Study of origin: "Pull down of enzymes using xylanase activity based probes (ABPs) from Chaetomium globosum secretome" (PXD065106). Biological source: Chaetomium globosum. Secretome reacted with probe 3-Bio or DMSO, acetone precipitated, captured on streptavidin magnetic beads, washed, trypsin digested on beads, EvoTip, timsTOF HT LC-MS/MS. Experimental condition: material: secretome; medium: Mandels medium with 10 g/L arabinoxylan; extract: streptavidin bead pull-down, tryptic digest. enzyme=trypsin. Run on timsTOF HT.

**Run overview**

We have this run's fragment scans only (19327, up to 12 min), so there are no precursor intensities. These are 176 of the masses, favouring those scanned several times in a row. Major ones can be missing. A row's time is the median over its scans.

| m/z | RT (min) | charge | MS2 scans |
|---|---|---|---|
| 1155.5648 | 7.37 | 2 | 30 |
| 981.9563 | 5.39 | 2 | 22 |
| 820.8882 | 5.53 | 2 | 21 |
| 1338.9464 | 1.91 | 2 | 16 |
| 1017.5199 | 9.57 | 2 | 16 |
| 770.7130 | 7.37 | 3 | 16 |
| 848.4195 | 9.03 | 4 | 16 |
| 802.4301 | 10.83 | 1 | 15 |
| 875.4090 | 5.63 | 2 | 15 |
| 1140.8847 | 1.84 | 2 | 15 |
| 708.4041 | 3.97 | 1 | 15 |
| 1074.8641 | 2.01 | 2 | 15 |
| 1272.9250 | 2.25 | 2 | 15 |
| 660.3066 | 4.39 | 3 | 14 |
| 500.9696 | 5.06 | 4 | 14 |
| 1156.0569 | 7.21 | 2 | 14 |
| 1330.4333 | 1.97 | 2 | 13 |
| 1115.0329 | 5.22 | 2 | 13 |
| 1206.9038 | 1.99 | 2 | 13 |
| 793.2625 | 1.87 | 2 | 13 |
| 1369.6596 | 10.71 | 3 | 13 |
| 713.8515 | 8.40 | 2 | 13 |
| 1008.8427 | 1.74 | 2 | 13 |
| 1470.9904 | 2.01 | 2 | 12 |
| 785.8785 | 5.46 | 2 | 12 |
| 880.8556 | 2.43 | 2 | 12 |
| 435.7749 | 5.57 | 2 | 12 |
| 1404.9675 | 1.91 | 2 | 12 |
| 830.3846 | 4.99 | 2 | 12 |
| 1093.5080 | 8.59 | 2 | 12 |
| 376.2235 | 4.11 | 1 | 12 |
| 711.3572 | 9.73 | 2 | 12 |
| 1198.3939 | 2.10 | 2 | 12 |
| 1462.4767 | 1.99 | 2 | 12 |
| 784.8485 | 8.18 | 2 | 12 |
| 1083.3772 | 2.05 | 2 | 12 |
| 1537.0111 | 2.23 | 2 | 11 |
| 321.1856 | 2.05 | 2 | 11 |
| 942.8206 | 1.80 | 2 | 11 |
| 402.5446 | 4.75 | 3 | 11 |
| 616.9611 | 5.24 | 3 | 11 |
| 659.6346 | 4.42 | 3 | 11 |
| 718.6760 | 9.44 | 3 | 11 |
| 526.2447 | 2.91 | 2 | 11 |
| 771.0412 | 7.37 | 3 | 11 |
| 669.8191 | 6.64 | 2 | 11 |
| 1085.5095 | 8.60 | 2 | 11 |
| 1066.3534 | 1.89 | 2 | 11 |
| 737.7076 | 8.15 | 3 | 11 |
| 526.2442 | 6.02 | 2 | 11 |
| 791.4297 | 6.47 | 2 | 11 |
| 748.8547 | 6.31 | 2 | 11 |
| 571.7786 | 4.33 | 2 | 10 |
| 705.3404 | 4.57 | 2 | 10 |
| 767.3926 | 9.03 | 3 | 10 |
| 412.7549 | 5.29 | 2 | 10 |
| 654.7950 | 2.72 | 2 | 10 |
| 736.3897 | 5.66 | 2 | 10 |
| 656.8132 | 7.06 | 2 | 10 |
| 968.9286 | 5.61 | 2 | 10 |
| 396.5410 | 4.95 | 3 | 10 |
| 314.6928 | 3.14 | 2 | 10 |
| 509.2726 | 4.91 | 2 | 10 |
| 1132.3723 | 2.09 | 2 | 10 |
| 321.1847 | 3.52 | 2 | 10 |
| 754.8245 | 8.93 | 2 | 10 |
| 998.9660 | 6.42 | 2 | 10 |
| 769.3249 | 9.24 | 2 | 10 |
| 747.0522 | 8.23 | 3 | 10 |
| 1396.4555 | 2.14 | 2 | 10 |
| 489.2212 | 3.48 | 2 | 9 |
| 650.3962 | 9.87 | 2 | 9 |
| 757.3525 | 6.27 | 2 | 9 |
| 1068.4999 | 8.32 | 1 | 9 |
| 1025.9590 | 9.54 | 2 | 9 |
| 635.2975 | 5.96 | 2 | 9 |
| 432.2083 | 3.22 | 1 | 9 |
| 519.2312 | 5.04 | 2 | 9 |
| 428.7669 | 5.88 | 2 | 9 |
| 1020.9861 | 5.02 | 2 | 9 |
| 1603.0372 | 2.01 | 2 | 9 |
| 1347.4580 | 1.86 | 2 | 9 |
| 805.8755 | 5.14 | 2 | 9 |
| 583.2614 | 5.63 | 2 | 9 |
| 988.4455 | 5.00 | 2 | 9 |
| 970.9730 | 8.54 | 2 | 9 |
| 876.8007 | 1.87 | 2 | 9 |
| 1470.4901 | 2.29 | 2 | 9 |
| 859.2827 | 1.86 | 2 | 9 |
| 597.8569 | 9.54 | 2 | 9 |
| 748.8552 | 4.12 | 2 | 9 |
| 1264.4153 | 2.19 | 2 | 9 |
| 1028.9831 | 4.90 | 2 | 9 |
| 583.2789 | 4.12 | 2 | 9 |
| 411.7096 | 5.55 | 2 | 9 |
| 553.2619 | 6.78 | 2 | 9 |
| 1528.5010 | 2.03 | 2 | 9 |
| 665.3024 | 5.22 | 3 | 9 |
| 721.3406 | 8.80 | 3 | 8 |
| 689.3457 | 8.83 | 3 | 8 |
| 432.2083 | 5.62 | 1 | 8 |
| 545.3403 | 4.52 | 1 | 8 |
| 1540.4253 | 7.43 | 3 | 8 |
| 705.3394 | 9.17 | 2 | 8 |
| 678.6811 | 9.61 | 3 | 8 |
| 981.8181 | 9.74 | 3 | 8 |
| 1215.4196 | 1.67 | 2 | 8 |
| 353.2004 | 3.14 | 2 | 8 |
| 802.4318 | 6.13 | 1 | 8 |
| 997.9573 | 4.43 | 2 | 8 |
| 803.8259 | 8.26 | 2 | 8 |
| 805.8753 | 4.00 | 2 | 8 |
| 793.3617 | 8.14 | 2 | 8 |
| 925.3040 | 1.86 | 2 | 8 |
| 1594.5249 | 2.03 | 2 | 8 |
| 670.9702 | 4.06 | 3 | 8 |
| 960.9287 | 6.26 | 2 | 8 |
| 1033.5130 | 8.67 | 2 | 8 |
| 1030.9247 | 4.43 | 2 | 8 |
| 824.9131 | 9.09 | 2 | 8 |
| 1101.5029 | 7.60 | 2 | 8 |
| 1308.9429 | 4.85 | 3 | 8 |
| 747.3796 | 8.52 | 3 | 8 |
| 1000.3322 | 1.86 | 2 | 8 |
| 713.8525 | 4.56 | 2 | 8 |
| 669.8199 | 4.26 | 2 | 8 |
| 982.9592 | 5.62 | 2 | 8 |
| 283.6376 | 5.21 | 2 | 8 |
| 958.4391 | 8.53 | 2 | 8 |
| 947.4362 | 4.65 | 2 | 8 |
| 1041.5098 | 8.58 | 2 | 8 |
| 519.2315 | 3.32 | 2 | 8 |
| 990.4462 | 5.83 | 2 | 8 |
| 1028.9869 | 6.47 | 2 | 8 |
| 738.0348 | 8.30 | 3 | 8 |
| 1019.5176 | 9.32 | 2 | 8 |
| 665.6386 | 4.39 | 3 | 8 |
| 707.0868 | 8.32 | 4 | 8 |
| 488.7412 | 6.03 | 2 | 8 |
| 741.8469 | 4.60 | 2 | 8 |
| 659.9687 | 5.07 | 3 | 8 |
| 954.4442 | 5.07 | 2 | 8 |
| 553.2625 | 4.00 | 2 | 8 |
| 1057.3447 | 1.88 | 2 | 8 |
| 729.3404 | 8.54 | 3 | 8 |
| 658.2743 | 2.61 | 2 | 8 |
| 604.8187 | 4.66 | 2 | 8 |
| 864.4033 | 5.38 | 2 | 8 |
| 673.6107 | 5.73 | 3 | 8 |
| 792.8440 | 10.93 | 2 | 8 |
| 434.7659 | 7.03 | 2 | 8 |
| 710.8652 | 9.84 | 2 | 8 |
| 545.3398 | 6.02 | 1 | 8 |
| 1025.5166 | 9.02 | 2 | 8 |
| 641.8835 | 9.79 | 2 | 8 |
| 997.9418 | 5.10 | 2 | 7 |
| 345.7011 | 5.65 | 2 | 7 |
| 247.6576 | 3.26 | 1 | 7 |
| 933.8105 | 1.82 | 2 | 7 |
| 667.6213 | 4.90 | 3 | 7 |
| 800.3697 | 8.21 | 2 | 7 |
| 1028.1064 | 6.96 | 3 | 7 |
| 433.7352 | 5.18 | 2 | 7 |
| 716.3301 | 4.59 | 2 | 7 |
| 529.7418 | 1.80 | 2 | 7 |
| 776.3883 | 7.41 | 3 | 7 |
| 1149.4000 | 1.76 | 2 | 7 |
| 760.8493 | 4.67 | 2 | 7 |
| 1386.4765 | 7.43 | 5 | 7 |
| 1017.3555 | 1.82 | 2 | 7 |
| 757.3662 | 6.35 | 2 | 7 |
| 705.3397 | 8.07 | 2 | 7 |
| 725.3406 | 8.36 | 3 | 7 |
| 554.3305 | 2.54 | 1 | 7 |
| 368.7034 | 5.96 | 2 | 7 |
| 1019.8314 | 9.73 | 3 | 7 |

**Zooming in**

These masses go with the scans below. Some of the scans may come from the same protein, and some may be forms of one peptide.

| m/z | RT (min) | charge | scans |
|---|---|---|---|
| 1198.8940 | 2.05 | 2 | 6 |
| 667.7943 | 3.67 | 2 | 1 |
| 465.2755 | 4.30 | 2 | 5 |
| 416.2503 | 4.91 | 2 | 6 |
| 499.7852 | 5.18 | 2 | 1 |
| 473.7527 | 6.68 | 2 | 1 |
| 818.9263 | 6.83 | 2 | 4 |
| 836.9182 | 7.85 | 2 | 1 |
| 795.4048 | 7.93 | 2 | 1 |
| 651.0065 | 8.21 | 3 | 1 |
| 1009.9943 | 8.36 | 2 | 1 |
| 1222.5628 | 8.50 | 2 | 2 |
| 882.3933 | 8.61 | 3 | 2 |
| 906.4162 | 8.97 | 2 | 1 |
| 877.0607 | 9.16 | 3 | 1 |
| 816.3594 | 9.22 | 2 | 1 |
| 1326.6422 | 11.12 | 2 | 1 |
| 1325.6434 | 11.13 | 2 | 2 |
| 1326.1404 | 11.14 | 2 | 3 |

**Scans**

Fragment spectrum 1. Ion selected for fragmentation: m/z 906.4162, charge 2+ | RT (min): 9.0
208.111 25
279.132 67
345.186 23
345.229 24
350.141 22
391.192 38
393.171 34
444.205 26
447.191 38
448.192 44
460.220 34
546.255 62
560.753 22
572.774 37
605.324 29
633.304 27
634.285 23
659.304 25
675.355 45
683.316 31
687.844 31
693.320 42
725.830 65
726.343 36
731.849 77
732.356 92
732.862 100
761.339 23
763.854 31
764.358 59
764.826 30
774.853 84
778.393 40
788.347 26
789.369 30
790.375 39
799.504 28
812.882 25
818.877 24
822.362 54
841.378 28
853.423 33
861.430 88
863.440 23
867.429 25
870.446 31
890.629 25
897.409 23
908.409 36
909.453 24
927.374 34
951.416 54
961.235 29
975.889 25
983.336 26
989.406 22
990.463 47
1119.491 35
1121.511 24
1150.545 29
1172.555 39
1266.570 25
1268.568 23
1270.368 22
Matched peaks: y3 (345.23), y6 (675.36), y8 (861.43), y9 (990.46), y10 (1119.49), y11 (1266.57), y12^2 (683.32), y13^2 (731.85), y14^2 (789.37), b3 (350.14), b4 (447.19), b5 (546.26), b6 (693.32), b7 (822.36), b8 (951.42), precursor-18^2 (897.41), int. PVFEEG (659.30), y13^2 isotope (732.36), y13^2 2nd isotope (732.86)
Match: YADPVFEEGESGWGLR 0.99
From: Rhamnogalacturonase A/B/Epimerase-like pectate lyase domain-containing protein (CHGG_09462, Q2GRE2)

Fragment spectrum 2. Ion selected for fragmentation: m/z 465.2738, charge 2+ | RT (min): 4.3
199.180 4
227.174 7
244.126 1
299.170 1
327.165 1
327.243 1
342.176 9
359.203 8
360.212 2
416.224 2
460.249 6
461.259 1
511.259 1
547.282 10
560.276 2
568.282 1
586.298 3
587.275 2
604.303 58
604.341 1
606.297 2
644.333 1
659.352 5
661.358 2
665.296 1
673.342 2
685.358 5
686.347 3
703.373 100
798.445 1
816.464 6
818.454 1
Matched peaks: y3 (359.20), y4 (460.25), y5 (547.28), y6 (604.30), y7 (703.37), y8 (816.46), b2 (227.17), y3-17 (342.18), y6-18 (586.30), y6-17 (587.28), y7-18 (685.36), y7-17 (686.35), y8-18 (798.45), a2 (199.18), int. VGS (244.13)
Match: LIVGSTPSR 0.99
From: Beta-xylanase (CHGG_00030, Q2HIC4)

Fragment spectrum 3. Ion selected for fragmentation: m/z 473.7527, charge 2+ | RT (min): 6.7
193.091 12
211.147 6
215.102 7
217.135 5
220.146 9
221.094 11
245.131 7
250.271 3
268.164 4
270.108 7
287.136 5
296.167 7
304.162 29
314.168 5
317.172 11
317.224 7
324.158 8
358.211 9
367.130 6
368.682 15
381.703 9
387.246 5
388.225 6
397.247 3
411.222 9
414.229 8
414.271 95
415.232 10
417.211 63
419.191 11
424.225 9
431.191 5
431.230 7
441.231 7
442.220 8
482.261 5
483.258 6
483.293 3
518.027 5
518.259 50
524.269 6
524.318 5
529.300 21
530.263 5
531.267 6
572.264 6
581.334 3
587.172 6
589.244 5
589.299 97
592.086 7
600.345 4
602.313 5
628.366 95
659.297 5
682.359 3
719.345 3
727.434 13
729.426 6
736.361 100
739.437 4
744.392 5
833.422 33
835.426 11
Matched peaks: y2 (304.16), y3 (419.19), y4 (518.26), y5 (589.30), y6 (736.36), y6^2 (368.68), y7 (833.42), y7^2 (417.21), b2 (211.15), b3 (358.21), y2-17 (287.14), y5-17 (572.26), y6-17 (719.35), int. VD (215.10), int. PF-28 (217.14), int. PF (245.13), int. PFAVD (530.26)
Match: LPFAVDER 0.99
From: Rhamnogalacturonase A/B/Epimerase-like pectate lyase domain-containing protein (CHGG_09462, Q2GRE2)

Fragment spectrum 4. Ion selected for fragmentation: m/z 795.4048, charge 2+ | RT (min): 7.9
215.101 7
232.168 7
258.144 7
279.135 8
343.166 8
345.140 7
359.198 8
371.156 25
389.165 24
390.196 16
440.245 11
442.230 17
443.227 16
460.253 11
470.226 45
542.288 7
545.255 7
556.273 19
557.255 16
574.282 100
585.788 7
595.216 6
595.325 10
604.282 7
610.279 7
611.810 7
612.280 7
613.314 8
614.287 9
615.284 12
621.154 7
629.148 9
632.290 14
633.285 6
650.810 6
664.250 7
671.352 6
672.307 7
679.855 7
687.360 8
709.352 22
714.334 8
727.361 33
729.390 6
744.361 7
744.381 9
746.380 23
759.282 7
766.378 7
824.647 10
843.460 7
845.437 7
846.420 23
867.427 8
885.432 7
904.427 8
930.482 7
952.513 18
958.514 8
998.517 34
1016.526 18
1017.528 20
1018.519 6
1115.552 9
Matched peaks: y4 (390.20), y6 (574.28), y7 (687.36), y8 (744.38), y9 (845.44), y10 (958.51), b4 (389.17), b6 (545.26), b7 (632.29), b9 (846.42), b11 (1016.53), y2-17 (215.10), y6-18 (556.27), y6-17 (557.26), b4-18 (371.16), b5-18 (470.23), b7-18 (614.29), b8-18 (727.36), b10-18 (885.43), b11-18 (998.52), int. TVG (258.14), int. PSGTV (442.23), b11 isotope (1017.53)
Match: DTATVGSITGLPSGTVN 0.99
From: Uncharacterized protein (CHGG_08395, Q2GUF9)

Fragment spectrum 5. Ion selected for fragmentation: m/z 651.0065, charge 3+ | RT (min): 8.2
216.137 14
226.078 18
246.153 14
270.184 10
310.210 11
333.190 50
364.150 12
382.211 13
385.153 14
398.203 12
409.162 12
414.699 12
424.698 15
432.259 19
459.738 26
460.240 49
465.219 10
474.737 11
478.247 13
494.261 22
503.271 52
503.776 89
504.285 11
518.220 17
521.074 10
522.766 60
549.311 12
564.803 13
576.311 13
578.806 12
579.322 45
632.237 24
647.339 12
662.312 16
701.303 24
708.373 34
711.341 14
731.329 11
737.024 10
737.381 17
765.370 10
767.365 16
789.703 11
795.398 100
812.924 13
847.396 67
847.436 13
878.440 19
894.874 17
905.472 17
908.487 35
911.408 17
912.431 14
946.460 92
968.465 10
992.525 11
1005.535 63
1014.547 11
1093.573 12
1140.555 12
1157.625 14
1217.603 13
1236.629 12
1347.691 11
Matched peaks: y2 (246.15), y3 (333.19), y4 (432.26), y5 (579.32), y6 (708.37), y7 (795.40), y7^2 (398.20), y8 (908.49), y9 (1005.54), y9^2 (503.27), y12 (1347.69), b2 (216.14), b7 (847.40), b8 (946.46), b10^2 (578.81), y9-18^2 (494.26), b8-17^2 (465.22), int. VPL (310.21), int. SEF (364.15)
Match: SKPQYENVPLSEFVSAR 0.99
From: Rhamnogalacturonase A/B/Epimerase-like pectate lyase domain-containing protein (CHGG_09462, Q2GRE2)

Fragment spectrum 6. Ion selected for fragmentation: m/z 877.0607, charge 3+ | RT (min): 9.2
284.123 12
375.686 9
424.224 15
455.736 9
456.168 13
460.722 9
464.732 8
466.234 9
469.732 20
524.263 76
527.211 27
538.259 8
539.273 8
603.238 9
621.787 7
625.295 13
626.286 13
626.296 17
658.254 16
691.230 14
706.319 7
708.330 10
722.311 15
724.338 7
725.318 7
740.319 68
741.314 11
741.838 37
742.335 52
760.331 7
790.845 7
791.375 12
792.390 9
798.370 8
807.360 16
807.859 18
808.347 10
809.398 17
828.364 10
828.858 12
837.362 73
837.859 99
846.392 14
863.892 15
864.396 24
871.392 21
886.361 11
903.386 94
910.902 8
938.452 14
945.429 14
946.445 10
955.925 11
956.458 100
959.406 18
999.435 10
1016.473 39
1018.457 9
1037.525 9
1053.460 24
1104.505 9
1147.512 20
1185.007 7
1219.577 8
Matched peaks: y3 (424.22), y4 (538.26), y5 (625.30), y6 (740.32), y7 (903.39), y8 (1016.47), y9 (1147.51), y13^2 (760.33), y15^2 (837.36), y16^2 (910.90), y19^2 (1053.46), b4 (524.26), b7 (809.40), b8 (956.46), b13^2 (706.32), b14^2 (741.84), b15^2 (807.36), b16^2 (863.89), b17^2 (945.43), b21^2 (1185.01), y6-18 (722.31), y7-17 (886.36), y8-17 (999.44), y15-18^2 (828.36), y15-17^2 (828.86), b7-18 (791.38), b8-18 (938.45), b8-18^2 (469.73), precursor-17^3 (871.39), int. PGE (284.12), int. PGEGDA (527.21), b14^2 isotope (742.34), b15^2 isotope (807.86), y15^2 isotope (837.86), b16^2 isotope (864.40)
Match: HSWIPSTFPGEGDAMIYDSNYNK 0.99
From: Beta-xylanase (CHGG_00030, Q2HIC4)

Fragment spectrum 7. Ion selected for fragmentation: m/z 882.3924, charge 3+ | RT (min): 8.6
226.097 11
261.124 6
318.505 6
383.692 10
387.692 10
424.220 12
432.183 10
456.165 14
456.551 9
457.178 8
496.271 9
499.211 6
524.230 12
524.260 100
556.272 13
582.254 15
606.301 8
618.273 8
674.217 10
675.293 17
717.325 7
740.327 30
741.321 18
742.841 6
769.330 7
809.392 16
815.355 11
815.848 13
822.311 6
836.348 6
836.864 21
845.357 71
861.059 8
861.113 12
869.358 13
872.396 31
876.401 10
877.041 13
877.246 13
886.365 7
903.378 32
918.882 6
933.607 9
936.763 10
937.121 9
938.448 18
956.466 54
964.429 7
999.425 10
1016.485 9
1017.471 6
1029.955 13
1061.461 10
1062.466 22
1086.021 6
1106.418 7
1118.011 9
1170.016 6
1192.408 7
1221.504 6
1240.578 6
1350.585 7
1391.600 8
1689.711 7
Relative to scan 6, this peptide measures about 16.00 Da heavier. Shared peaks include that scan's b4, b7, b8, y3, y6, y7 and y8. Shifted by that mass, divided by the ion's charge: scan 6's b15^2 to 815.36, y15^2 to 845.36, y16^2 to 918.88, y19^2 to 1061.46.
Matched peaks: y3 (424.22), y6 (740.33), y7 (903.38), y8 (1016.49), y9^2 (582.25), y11^2 (675.29), y15 (1689.71), y15^2 (845.36), y16^2 (918.88), y19^2 (1061.46), y20^2 (1118.01), b4 (524.26), b7 (809.39), b8 (956.47), b15^2 (815.36), y4-17^2 (261.12), y7-17 (886.37), y8-17 (999.43), y15-18^2 (836.35), b8-18 (938.45), a4 (496.27), precursor-64^3 (861.06), precursor-18^3 (876.40)
Match: HSWIPSTFPGEGDAM[+15.9949]IYDSNYNK 0.85
From: Beta-xylanase (CHGG_00030, Q2HIC4)

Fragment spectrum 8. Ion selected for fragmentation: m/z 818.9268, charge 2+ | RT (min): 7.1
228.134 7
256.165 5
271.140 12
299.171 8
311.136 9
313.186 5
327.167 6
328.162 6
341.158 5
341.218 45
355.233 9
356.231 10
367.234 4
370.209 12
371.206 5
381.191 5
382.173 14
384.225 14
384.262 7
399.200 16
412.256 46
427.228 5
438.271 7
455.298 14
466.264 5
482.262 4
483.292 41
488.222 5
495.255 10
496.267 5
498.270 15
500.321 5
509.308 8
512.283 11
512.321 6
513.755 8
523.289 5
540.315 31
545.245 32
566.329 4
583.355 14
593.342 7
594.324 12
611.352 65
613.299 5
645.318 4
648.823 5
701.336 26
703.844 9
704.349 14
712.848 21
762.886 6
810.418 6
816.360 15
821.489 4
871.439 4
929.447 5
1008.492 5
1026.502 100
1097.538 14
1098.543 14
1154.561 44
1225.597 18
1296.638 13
Matched peaks: y3 (341.16), y4 (488.22), y5 (545.25), y7 (701.34), y8 (816.36), y9 (929.45), y10 (1026.50), y10^2 (513.76), y11 (1097.54), y12 (1154.56), y13 (1225.60), y13^2 (613.30), y14 (1296.64), y14^2 (648.82), y15^2 (712.85), b3 (341.22), b4 (412.26), b5 (483.29), b6 (540.32), b7 (611.35), b9 (821.49), y10-18 (1008.49), y15-18^2 (703.84), b5-17 (466.26), b6-17 (523.29), b7-18 (593.34), b7-17 (594.32), a4 (384.26), a5 (455.30), a6 (512.32), a7 (583.36), precursor-17^2 (810.42), int. VQ (228.13), int. QAA (271.14), int. VQA (299.17), int. QAAG (328.16), int. VQAA (370.21), int. PIDGV (482.26), y15-18^2 isotope (704.35), y11 isotope (1098.54)
Match: IVQAAGAPIDGVGFQGH 0.99
From: Beta-xylanase (CHGG_00030, Q2HIC4)

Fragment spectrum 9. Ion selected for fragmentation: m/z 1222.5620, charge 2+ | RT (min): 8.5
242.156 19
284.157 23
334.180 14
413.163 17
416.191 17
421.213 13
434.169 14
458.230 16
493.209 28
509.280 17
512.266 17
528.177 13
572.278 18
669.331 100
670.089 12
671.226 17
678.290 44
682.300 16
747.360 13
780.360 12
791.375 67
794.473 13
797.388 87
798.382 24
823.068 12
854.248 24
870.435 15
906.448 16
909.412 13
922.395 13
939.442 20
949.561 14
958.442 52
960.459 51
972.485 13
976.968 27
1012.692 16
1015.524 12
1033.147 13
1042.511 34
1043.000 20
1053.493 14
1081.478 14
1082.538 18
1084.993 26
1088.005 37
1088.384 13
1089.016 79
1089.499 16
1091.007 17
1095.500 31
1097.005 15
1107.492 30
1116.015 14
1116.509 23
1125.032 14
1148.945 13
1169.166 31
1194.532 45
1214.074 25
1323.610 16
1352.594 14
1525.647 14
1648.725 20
Matched peaks: y4 (458.23), y5 (572.28), y6 (669.33), y7 (797.39), y8 (960.46), b4 (493.21), b6 (678.29), b7 (791.38), y7-17 (780.36), y16-17^2 (939.44), a3 (334.18)
Match: DVFMGQIQTETAYYQPNPDAR 0.90
From: Rhamnogalacturonase A/B/Epimerase-like pectate lyase domain-containing protein (CHGG_09462, Q2GRE2)

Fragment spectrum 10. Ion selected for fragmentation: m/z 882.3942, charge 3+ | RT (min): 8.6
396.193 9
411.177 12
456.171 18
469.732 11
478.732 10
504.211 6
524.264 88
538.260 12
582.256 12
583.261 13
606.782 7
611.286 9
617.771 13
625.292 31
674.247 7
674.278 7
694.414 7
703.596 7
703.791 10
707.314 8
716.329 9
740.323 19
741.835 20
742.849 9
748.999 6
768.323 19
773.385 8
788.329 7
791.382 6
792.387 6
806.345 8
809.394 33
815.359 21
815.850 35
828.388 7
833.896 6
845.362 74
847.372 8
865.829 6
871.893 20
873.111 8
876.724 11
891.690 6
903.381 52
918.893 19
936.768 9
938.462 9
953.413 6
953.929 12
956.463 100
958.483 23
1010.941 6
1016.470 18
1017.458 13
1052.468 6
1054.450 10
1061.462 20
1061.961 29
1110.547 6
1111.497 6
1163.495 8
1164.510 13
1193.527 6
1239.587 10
The same precursor as scan 7 and at about the same time. The peaks in common include that scan's b15^2, y6, y7, y8, y9^2, y15^2, y16^2 and y19^2.
Matched peaks: y4 (538.26), y5 (625.29), y6 (740.32), y7 (903.38), y8 (1016.47), y9 (1163.50), y9^2 (582.26), y10^2 (617.77), y12^2 (703.79), y13^2 (768.32), y15^2 (845.36), y16^2 (918.89), y19^2 (1061.46), b3 (411.18), b4 (524.26), b7 (809.39), b8 (956.46), b8^2 (478.73), b10 (1110.55), b11 (1239.59), b14^2 (741.84), b15^2 (815.36), b16^2 (871.89), b17^2 (953.41), b18^2 (1010.94), b19^2 (1054.45), b20^2 (1111.50), y14-17^2 (788.33), y19-18^2 (1052.47), b7-18 (791.38), b7-18^2 (396.19), b8-18 (938.46), b8-18^2 (469.73), b11-18^2 (611.29), b15-18^2 (806.35), precursor-17^3 (876.72), int. PGEGD (456.17), b7-18 isotope (792.39), y19^2 isotope (1061.96)
Match: HSWIPSTFPGEGDAM[+15.9949]IYDSNYNK 0.99
From: Beta-xylanase (CHGG_00030, Q2HIC4)

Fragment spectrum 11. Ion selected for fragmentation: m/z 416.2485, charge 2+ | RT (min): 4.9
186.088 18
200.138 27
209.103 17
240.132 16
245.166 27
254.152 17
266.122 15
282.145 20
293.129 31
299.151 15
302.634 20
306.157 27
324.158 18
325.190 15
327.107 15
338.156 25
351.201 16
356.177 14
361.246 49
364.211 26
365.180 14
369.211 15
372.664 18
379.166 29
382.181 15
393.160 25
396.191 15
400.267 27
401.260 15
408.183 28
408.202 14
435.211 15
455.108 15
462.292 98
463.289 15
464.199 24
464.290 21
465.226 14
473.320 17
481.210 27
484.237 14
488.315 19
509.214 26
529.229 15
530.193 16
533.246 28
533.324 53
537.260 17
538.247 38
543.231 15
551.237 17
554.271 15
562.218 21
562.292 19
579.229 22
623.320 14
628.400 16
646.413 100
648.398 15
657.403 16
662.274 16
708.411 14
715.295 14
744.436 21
Matched peaks: y3 (361.25), y4 (462.29), y5 (533.32), y6 (646.41), b2 (186.09), y6-18 (628.40), b3-17 (282.15)
Match: ANLATTLK 0.95
From: Beta-xylanase (CHGG_00030, Q2HIC4)

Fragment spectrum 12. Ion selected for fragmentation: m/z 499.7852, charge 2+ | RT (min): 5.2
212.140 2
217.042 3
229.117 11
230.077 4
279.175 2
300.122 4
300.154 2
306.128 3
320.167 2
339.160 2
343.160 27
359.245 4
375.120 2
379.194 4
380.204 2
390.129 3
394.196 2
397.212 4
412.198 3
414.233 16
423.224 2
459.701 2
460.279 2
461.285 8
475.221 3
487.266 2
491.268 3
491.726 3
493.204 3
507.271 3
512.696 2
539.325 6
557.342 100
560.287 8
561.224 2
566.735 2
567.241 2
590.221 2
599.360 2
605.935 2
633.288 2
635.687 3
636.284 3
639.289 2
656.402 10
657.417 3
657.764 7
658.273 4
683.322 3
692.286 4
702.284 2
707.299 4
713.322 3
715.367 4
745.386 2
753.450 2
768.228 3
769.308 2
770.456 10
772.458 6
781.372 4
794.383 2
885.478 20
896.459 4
Matched peaks: y3 (359.25), y4 (460.28), y5 (557.34), y5^2 (279.18), y6 (656.40), y7 (770.46), y8 (885.48), b2 (229.12), b3 (343.16), y5-18 (539.33), precursor-17^2 (491.27), int. DN (230.08)
Match: LDNVPTAIR 0.99
From: Rhamnogalacturonase A/B/Epimerase-like pectate lyase domain-containing protein (CHGG_09462, Q2GRE2)

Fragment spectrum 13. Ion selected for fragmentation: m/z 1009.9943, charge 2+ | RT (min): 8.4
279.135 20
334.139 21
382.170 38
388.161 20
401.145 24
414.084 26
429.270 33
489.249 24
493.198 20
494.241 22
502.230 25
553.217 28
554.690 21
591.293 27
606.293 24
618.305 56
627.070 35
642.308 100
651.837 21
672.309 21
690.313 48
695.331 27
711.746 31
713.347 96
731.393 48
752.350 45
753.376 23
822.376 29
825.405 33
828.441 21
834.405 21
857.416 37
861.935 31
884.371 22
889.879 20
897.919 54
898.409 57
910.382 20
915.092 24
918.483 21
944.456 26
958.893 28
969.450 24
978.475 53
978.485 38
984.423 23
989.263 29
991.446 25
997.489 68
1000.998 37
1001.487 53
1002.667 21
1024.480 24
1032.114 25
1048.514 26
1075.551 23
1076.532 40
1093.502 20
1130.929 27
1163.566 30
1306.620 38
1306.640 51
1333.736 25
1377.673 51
Matched peaks: y4 (489.25), y5 (618.31), y6 (731.39), y10 (1075.55), y13 (1306.64), y14 (1377.67), b7 (642.31), b8 (713.35), b10 (857.42), b5-18 (382.17), b8-18 (695.33), b9-18 (752.35), precursor-18^2 (1001.00), precursor-17^2 (1001.49)
Match: GPSGTELAGSSGTSVIEAWGR 0.90
From: Rhamnogalacturonase A/B/Epimerase-like pectate lyase domain-containing protein (CHGG_09462, Q2GRE2)

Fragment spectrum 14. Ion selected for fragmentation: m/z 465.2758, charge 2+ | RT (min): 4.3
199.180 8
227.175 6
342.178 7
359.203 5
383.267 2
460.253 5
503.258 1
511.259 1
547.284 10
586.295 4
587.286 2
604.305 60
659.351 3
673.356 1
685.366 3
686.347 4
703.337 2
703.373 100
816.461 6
Same precursor as scan 2 and at about the same time. Recurring here: that scan's b2, y3, y4, y5, y6, y7 and y8.
Matched peaks: y3 (359.20), y4 (460.25), y5 (547.28), y6 (604.31), y7 (703.37), y8 (816.46), b2 (227.18), b4 (383.27), y3-17 (342.18), y6-18 (586.30), y6-17 (587.29), y7-18 (685.37), y7-17 (686.35), a2 (199.18)
Match: LIVGSTPSR 0.99
From: Beta-xylanase (CHGG_00030, Q2HIC4)

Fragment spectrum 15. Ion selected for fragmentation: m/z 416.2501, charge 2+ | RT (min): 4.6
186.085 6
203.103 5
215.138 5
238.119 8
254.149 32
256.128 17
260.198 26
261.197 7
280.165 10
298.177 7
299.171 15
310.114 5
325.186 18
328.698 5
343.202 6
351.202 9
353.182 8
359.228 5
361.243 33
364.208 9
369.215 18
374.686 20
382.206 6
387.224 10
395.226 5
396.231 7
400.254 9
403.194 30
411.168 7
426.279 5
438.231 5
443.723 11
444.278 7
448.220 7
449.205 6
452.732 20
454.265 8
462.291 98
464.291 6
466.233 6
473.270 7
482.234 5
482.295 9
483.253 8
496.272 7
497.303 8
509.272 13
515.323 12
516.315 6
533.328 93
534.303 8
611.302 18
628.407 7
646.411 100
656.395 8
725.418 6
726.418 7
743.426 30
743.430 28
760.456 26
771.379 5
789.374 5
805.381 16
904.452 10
The same precursor as scan 11 and at about the same time. Shared peaks include scan 11's b2, y3, y4, y5 and y6.
Matched peaks: y2 (260.20), y3 (361.24), y4 (462.29), y5 (533.33), y6 (646.41), y7 (760.46), b2 (186.09), b3 (299.17), y4-18 (444.28), y6-18 (628.41), y7-17 (743.43), b4-17 (353.18), int. TT (203.10), int. TL (215.14), int. LATT (387.22)
Match: ANLATTLK 0.99
From: Beta-xylanase (CHGG_00030, Q2HIC4)

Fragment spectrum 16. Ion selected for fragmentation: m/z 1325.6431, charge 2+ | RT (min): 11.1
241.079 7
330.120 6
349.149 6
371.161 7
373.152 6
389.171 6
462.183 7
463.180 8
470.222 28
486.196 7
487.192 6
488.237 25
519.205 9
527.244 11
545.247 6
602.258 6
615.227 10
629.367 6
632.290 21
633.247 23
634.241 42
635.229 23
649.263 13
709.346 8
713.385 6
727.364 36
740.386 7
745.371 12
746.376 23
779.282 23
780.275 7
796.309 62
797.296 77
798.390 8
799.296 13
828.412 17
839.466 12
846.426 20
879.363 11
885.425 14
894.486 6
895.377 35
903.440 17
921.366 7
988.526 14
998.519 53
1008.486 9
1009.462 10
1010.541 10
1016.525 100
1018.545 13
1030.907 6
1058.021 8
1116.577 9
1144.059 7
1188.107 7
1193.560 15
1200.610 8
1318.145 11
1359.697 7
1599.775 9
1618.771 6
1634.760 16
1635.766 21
Relative to scan 4, the neutral mass is about 1060.48 Da heavier. Recurring here: that scan's b4, b7, b9 and b11. Moved by the same mass: that scan's y6 to 1634.76 (y16 here).
Matched peaks: y4 (462.18), y5 (519.21), y6 (633.25), y7 (796.31), y8 (895.38), y11 (1193.56), y16 (1634.76), b4 (389.17), b5 (488.24), b7 (632.29), b8 (745.37), b9 (846.43), b10 (903.44), b11 (1016.53), b13 (1200.61), y7-17 (779.28), b4-18 (371.16), b5-18 (470.22), b6-18 (527.24), b8-18 (727.36), b9-18 (828.41), b10-18 (885.43), b11-18 (998.52), a11 (988.53), y16 isotope (1635.77)
Match: DTATVGSITGLPSGTVNALVYNGNAEE 0.99
From: Uncharacterized protein (CHGG_08395, Q2GUF9)

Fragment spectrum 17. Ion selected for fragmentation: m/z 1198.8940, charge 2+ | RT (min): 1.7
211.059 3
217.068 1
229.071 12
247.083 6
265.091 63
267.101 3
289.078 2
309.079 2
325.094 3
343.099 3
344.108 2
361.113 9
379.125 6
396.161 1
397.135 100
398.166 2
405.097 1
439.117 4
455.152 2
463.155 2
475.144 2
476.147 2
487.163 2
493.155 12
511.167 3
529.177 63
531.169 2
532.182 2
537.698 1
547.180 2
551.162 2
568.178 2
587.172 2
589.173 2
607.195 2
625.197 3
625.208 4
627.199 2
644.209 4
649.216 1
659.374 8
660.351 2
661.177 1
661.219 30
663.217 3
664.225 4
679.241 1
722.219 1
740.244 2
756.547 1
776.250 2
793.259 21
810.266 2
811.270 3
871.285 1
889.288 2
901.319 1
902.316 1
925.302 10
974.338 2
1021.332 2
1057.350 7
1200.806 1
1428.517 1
Matched peaks: none made
Match: no peptide assigned

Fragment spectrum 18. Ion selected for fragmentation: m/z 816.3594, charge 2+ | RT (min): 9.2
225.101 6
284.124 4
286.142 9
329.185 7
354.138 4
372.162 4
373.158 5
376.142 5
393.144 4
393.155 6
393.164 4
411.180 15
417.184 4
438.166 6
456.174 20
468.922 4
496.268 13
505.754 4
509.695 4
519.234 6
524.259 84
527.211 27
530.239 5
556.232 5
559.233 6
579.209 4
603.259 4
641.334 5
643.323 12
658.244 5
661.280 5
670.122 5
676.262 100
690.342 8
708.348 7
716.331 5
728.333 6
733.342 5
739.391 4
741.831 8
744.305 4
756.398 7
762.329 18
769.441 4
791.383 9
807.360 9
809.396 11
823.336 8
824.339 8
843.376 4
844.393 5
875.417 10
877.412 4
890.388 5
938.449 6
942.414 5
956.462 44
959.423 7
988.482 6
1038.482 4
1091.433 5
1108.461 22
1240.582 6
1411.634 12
Compared with scan 6, this peptide measures about 997.46 Da lighter. Shared peaks include that scan's b4, b7, b8 and b14^2.
Matched peaks: y4 (393.14), y6 (579.21), y7 (676.26), y8 (823.34), y11 (1108.46), b2 (225.10), b3 (411.18), b4 (524.26), b6 (708.35), b7 (809.40), b8 (956.46), b13 (1411.63), b14^2 (741.83), y7-18 (658.24), b3-18 (393.16), b6-18 (690.34), b7-18 (791.38), b8-18 (938.45), a4 (496.27), precursor-18^2 (807.36), int. PGE (284.12), int. PST (286.14), int. PGEGD (456.17), int. PGEGDA (527.21), y8 isotope (824.34)
Match: HSWIPSTFPGEGDAM 0.99
From: Beta-xylanase (CHGG_00030, Q2HIC4)

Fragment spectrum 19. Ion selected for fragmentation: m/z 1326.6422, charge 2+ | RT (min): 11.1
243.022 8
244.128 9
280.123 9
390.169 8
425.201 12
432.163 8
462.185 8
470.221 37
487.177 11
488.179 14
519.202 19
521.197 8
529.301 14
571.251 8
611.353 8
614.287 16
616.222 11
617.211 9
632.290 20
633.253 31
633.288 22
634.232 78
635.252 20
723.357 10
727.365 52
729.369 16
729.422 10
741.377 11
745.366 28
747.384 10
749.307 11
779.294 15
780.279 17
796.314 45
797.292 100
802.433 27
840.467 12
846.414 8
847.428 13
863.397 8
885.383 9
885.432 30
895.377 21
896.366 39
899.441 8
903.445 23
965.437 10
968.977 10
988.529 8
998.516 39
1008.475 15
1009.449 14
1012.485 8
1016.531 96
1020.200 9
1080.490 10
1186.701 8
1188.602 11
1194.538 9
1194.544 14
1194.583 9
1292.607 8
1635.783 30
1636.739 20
Matched peaks: y4 (462.19), y5 (519.20), y6 (634.23), y7 (797.29), y8 (896.37), y9 (1009.45), y10 (1080.49), y11 (1194.54), b7 (632.29), b8 (745.37), b9 (846.41), b10 (903.45), b11 (1016.53), y6-18 (616.22), y6-17 (617.21), y7-18 (779.29), y7-17 (780.28), b5-18 (470.22), b7-18 (614.29), b8-18 (727.37), b10-18 (885.43), b11-18 (998.52), a11 (988.53), int. VGS (244.13), b7 isotope (633.29)
Match: DTATVGSITGLPSGTVNALVYN[+0.9840]GNAEE with an M+1 precursor 0.90
From: Uncharacterized protein (CHGG_08395, Q2GUF9)

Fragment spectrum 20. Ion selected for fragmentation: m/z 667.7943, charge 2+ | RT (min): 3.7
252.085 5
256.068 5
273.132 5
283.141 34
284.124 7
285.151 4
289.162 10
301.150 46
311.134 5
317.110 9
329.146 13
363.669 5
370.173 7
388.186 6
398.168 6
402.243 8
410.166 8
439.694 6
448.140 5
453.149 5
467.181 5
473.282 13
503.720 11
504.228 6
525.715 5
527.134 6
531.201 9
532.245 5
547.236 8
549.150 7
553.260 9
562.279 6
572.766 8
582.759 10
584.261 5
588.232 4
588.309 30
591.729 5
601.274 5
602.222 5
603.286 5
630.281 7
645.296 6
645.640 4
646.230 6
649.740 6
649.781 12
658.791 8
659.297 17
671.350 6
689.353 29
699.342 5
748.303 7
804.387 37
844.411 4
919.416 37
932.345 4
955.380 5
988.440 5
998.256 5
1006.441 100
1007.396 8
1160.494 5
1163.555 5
Matched peaks: y2 (289.16), y3 (402.24), y4 (473.28), y5 (588.31), y6 (689.35), y7 (804.39), y8 (919.42), y9 (1006.44), y9^2 (503.72), y10^2 (553.26), b4 (329.15), b6 (531.20), b7 (646.23), y6-18 (671.35), y9-18 (988.44), y11-18^2 (572.77), y12-18^2 (630.28), b4-18 (311.13), b5-18 (398.17), a4 (301.15), precursor-18^2 (658.79)
Match: GDGVSDDTDAINR 0.99
From: Rhamnogalacturonase A/B/Epimerase-like pectate lyase domain-containing protein (CHGG_09462, Q2GRE2)

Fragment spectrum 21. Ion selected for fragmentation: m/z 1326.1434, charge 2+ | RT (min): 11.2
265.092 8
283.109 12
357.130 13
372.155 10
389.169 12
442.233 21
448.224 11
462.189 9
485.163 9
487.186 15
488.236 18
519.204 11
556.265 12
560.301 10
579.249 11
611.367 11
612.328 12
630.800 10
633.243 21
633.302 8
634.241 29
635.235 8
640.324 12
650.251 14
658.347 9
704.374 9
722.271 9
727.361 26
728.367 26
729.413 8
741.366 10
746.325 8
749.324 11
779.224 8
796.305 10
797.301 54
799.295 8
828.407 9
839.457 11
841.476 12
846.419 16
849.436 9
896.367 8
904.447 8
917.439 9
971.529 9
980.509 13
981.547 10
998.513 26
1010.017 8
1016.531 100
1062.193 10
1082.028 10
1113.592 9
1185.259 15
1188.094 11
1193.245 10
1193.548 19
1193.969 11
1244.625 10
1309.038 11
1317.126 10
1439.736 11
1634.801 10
Compared with scan 16, the neutral mass is about 1.00 Da heavier. Shared peaks include that scan's b4, b5, b9, b11, y4 and y5. Moved by the same mass: that scan's y6 to 634.24, y7 to 797.30, y8 to 896.37.
Matched peaks: y4 (462.19), y5 (519.20), y6 (634.24), y7 (797.30), y8 (896.37), b4 (389.17), b5 (488.24), b9 (846.42), b11 (1016.53), b12 (1113.59), b8-18 (727.36), b9-18 (828.41), b11-18 (998.51), b16-18 (1439.74), precursor-18^2 (1317.13), int. GNAE (372.16), int. PSGTV (442.23)
Match: DTATVGSITGLPSGTVNALVYN[+0.9840]GNAEE 0.85
From: Uncharacterized protein (CHGG_08395, Q2GUF9)

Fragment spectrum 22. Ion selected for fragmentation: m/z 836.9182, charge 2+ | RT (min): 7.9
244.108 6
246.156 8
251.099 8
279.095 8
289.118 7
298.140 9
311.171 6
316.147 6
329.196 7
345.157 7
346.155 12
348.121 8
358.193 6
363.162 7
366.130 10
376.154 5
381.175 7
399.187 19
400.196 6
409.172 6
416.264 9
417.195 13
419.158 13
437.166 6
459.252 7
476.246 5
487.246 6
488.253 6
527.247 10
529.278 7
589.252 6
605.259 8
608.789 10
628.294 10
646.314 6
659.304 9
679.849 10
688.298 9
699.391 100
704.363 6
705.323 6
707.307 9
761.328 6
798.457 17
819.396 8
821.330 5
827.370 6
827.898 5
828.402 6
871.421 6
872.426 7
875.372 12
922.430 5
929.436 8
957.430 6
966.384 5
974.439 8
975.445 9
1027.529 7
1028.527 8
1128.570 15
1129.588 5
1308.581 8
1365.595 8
Matched peaks: y2 (246.16), y4 (416.26), y6 (699.39), y7 (798.46), y9 (1027.53), y10 (1128.57), b3 (316.15), b4 (417.20), b6 (646.31), b7 (761.33), b8 (875.37), b9 (974.44), b3-18 (298.14), b4-18 (399.19), b5-18 (527.25), b6-18 (628.29), b9-17 (957.43), precursor-18^2 (827.90), precursor-17^2 (828.40), int. WG (244.11), int. NVP (311.17), b9 isotope (975.45), y9 isotope (1028.53)
Match: ESVTQTDNVPWGLAR 0.99
From: Uncharacterized protein (CHGG_08395, Q2GUF9)

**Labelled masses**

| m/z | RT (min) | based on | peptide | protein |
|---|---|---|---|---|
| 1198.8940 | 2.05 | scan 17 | no label | - |
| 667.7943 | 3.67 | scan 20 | GDGVSDDTDAINR | Rhamnogalacturonase A/B/Epimerase-like pectate lyase domain-containing protein (Q2GRE2) |
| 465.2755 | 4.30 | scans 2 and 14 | LIVGSTPSR | Beta-xylanase (Q2HIC4) |
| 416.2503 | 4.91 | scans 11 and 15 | ANLATTLK | Beta-xylanase (Q2HIC4) |
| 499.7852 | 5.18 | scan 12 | LDNVPTAIR | Rhamnogalacturonase A/B/Epimerase-like pectate lyase domain-containing protein (Q2GRE2) |
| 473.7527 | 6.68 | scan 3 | LPFAVDER | Rhamnogalacturonase A/B/Epimerase-like pectate lyase domain-containing protein (Q2GRE2) |
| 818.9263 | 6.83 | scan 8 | IVQAAGAPIDGVGFQGH | Beta-xylanase (Q2HIC4) |
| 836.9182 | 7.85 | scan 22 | ESVTQTDNVPWGLAR | Uncharacterized protein (Q2GUF9) |
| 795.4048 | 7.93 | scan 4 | DTATVGSITGLPSGTVN | Uncharacterized protein (Q2GUF9) |
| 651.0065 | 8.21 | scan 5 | SKPQYENVPLSEFVSAR | Rhamnogalacturonase A/B/Epimerase-like pectate lyase domain-containing protein (Q2GRE2) |
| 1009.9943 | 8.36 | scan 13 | GPSGTELAGSSGTSVIEAWGR | Rhamnogalacturonase A/B/Epimerase-like pectate lyase domain-containing protein (Q2GRE2) |
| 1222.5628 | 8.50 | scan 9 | DVFMGQIQTETAYYQPNPDAR | Rhamnogalacturonase A/B/Epimerase-like pectate lyase domain-containing protein (Q2GRE2) |
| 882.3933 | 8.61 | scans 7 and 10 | HSWIPSTFPGEGDAM[+15.9949]IYDSNYNK | Beta-xylanase (Q2HIC4) |
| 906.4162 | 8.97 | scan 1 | YADPVFEEGESGWGLR | Rhamnogalacturonase A/B/Epimerase-like pectate lyase domain-containing protein (Q2GRE2) |
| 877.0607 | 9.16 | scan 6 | HSWIPSTFPGEGDAMIYDSNYNK | Beta-xylanase (Q2HIC4) |
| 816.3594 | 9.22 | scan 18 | HSWIPSTFPGEGDAM | Beta-xylanase (Q2HIC4) |
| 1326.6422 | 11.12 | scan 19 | DTATVGSITGLPSGTVNALVYN[+0.9840]GNAEE with an M+1 precursor | Uncharacterized protein (Q2GUF9) |
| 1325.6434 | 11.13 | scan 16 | DTATVGSITGLPSGTVNALVYNGNAEE | Uncharacterized protein (Q2GUF9) |
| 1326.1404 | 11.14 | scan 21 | DTATVGSITGLPSGTVNALVYN[+0.9840]GNAEE | Uncharacterized protein (Q2GUF9) |

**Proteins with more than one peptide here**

- Scans 1, 3, 5, 9, 12, 13 and 20: 7 peptides of Rhamnogalacturonase A/B/Epimerase-like pectate lyase domain-containing protein (CHGG_09462, Q2GRE2). These scans cover residues 234-246, 497-526, 562-578 and 818-862 of its 951 residues.
- Scans 2, 6, 7, 8, 10, 11, 14, 15 and 18: 5 peptides of Beta-xylanase (CHGG_00030, Q2HIC4). These scans cover residues 209-242 and 302-324 of its 412 residues.
- Scans 4, 16, 19, 21 and 22: 3 peptides of Uncharacterized protein (CHGG_08395, Q2GUF9). These scans cover residues 99-113 and 322-348 of its 348 residues.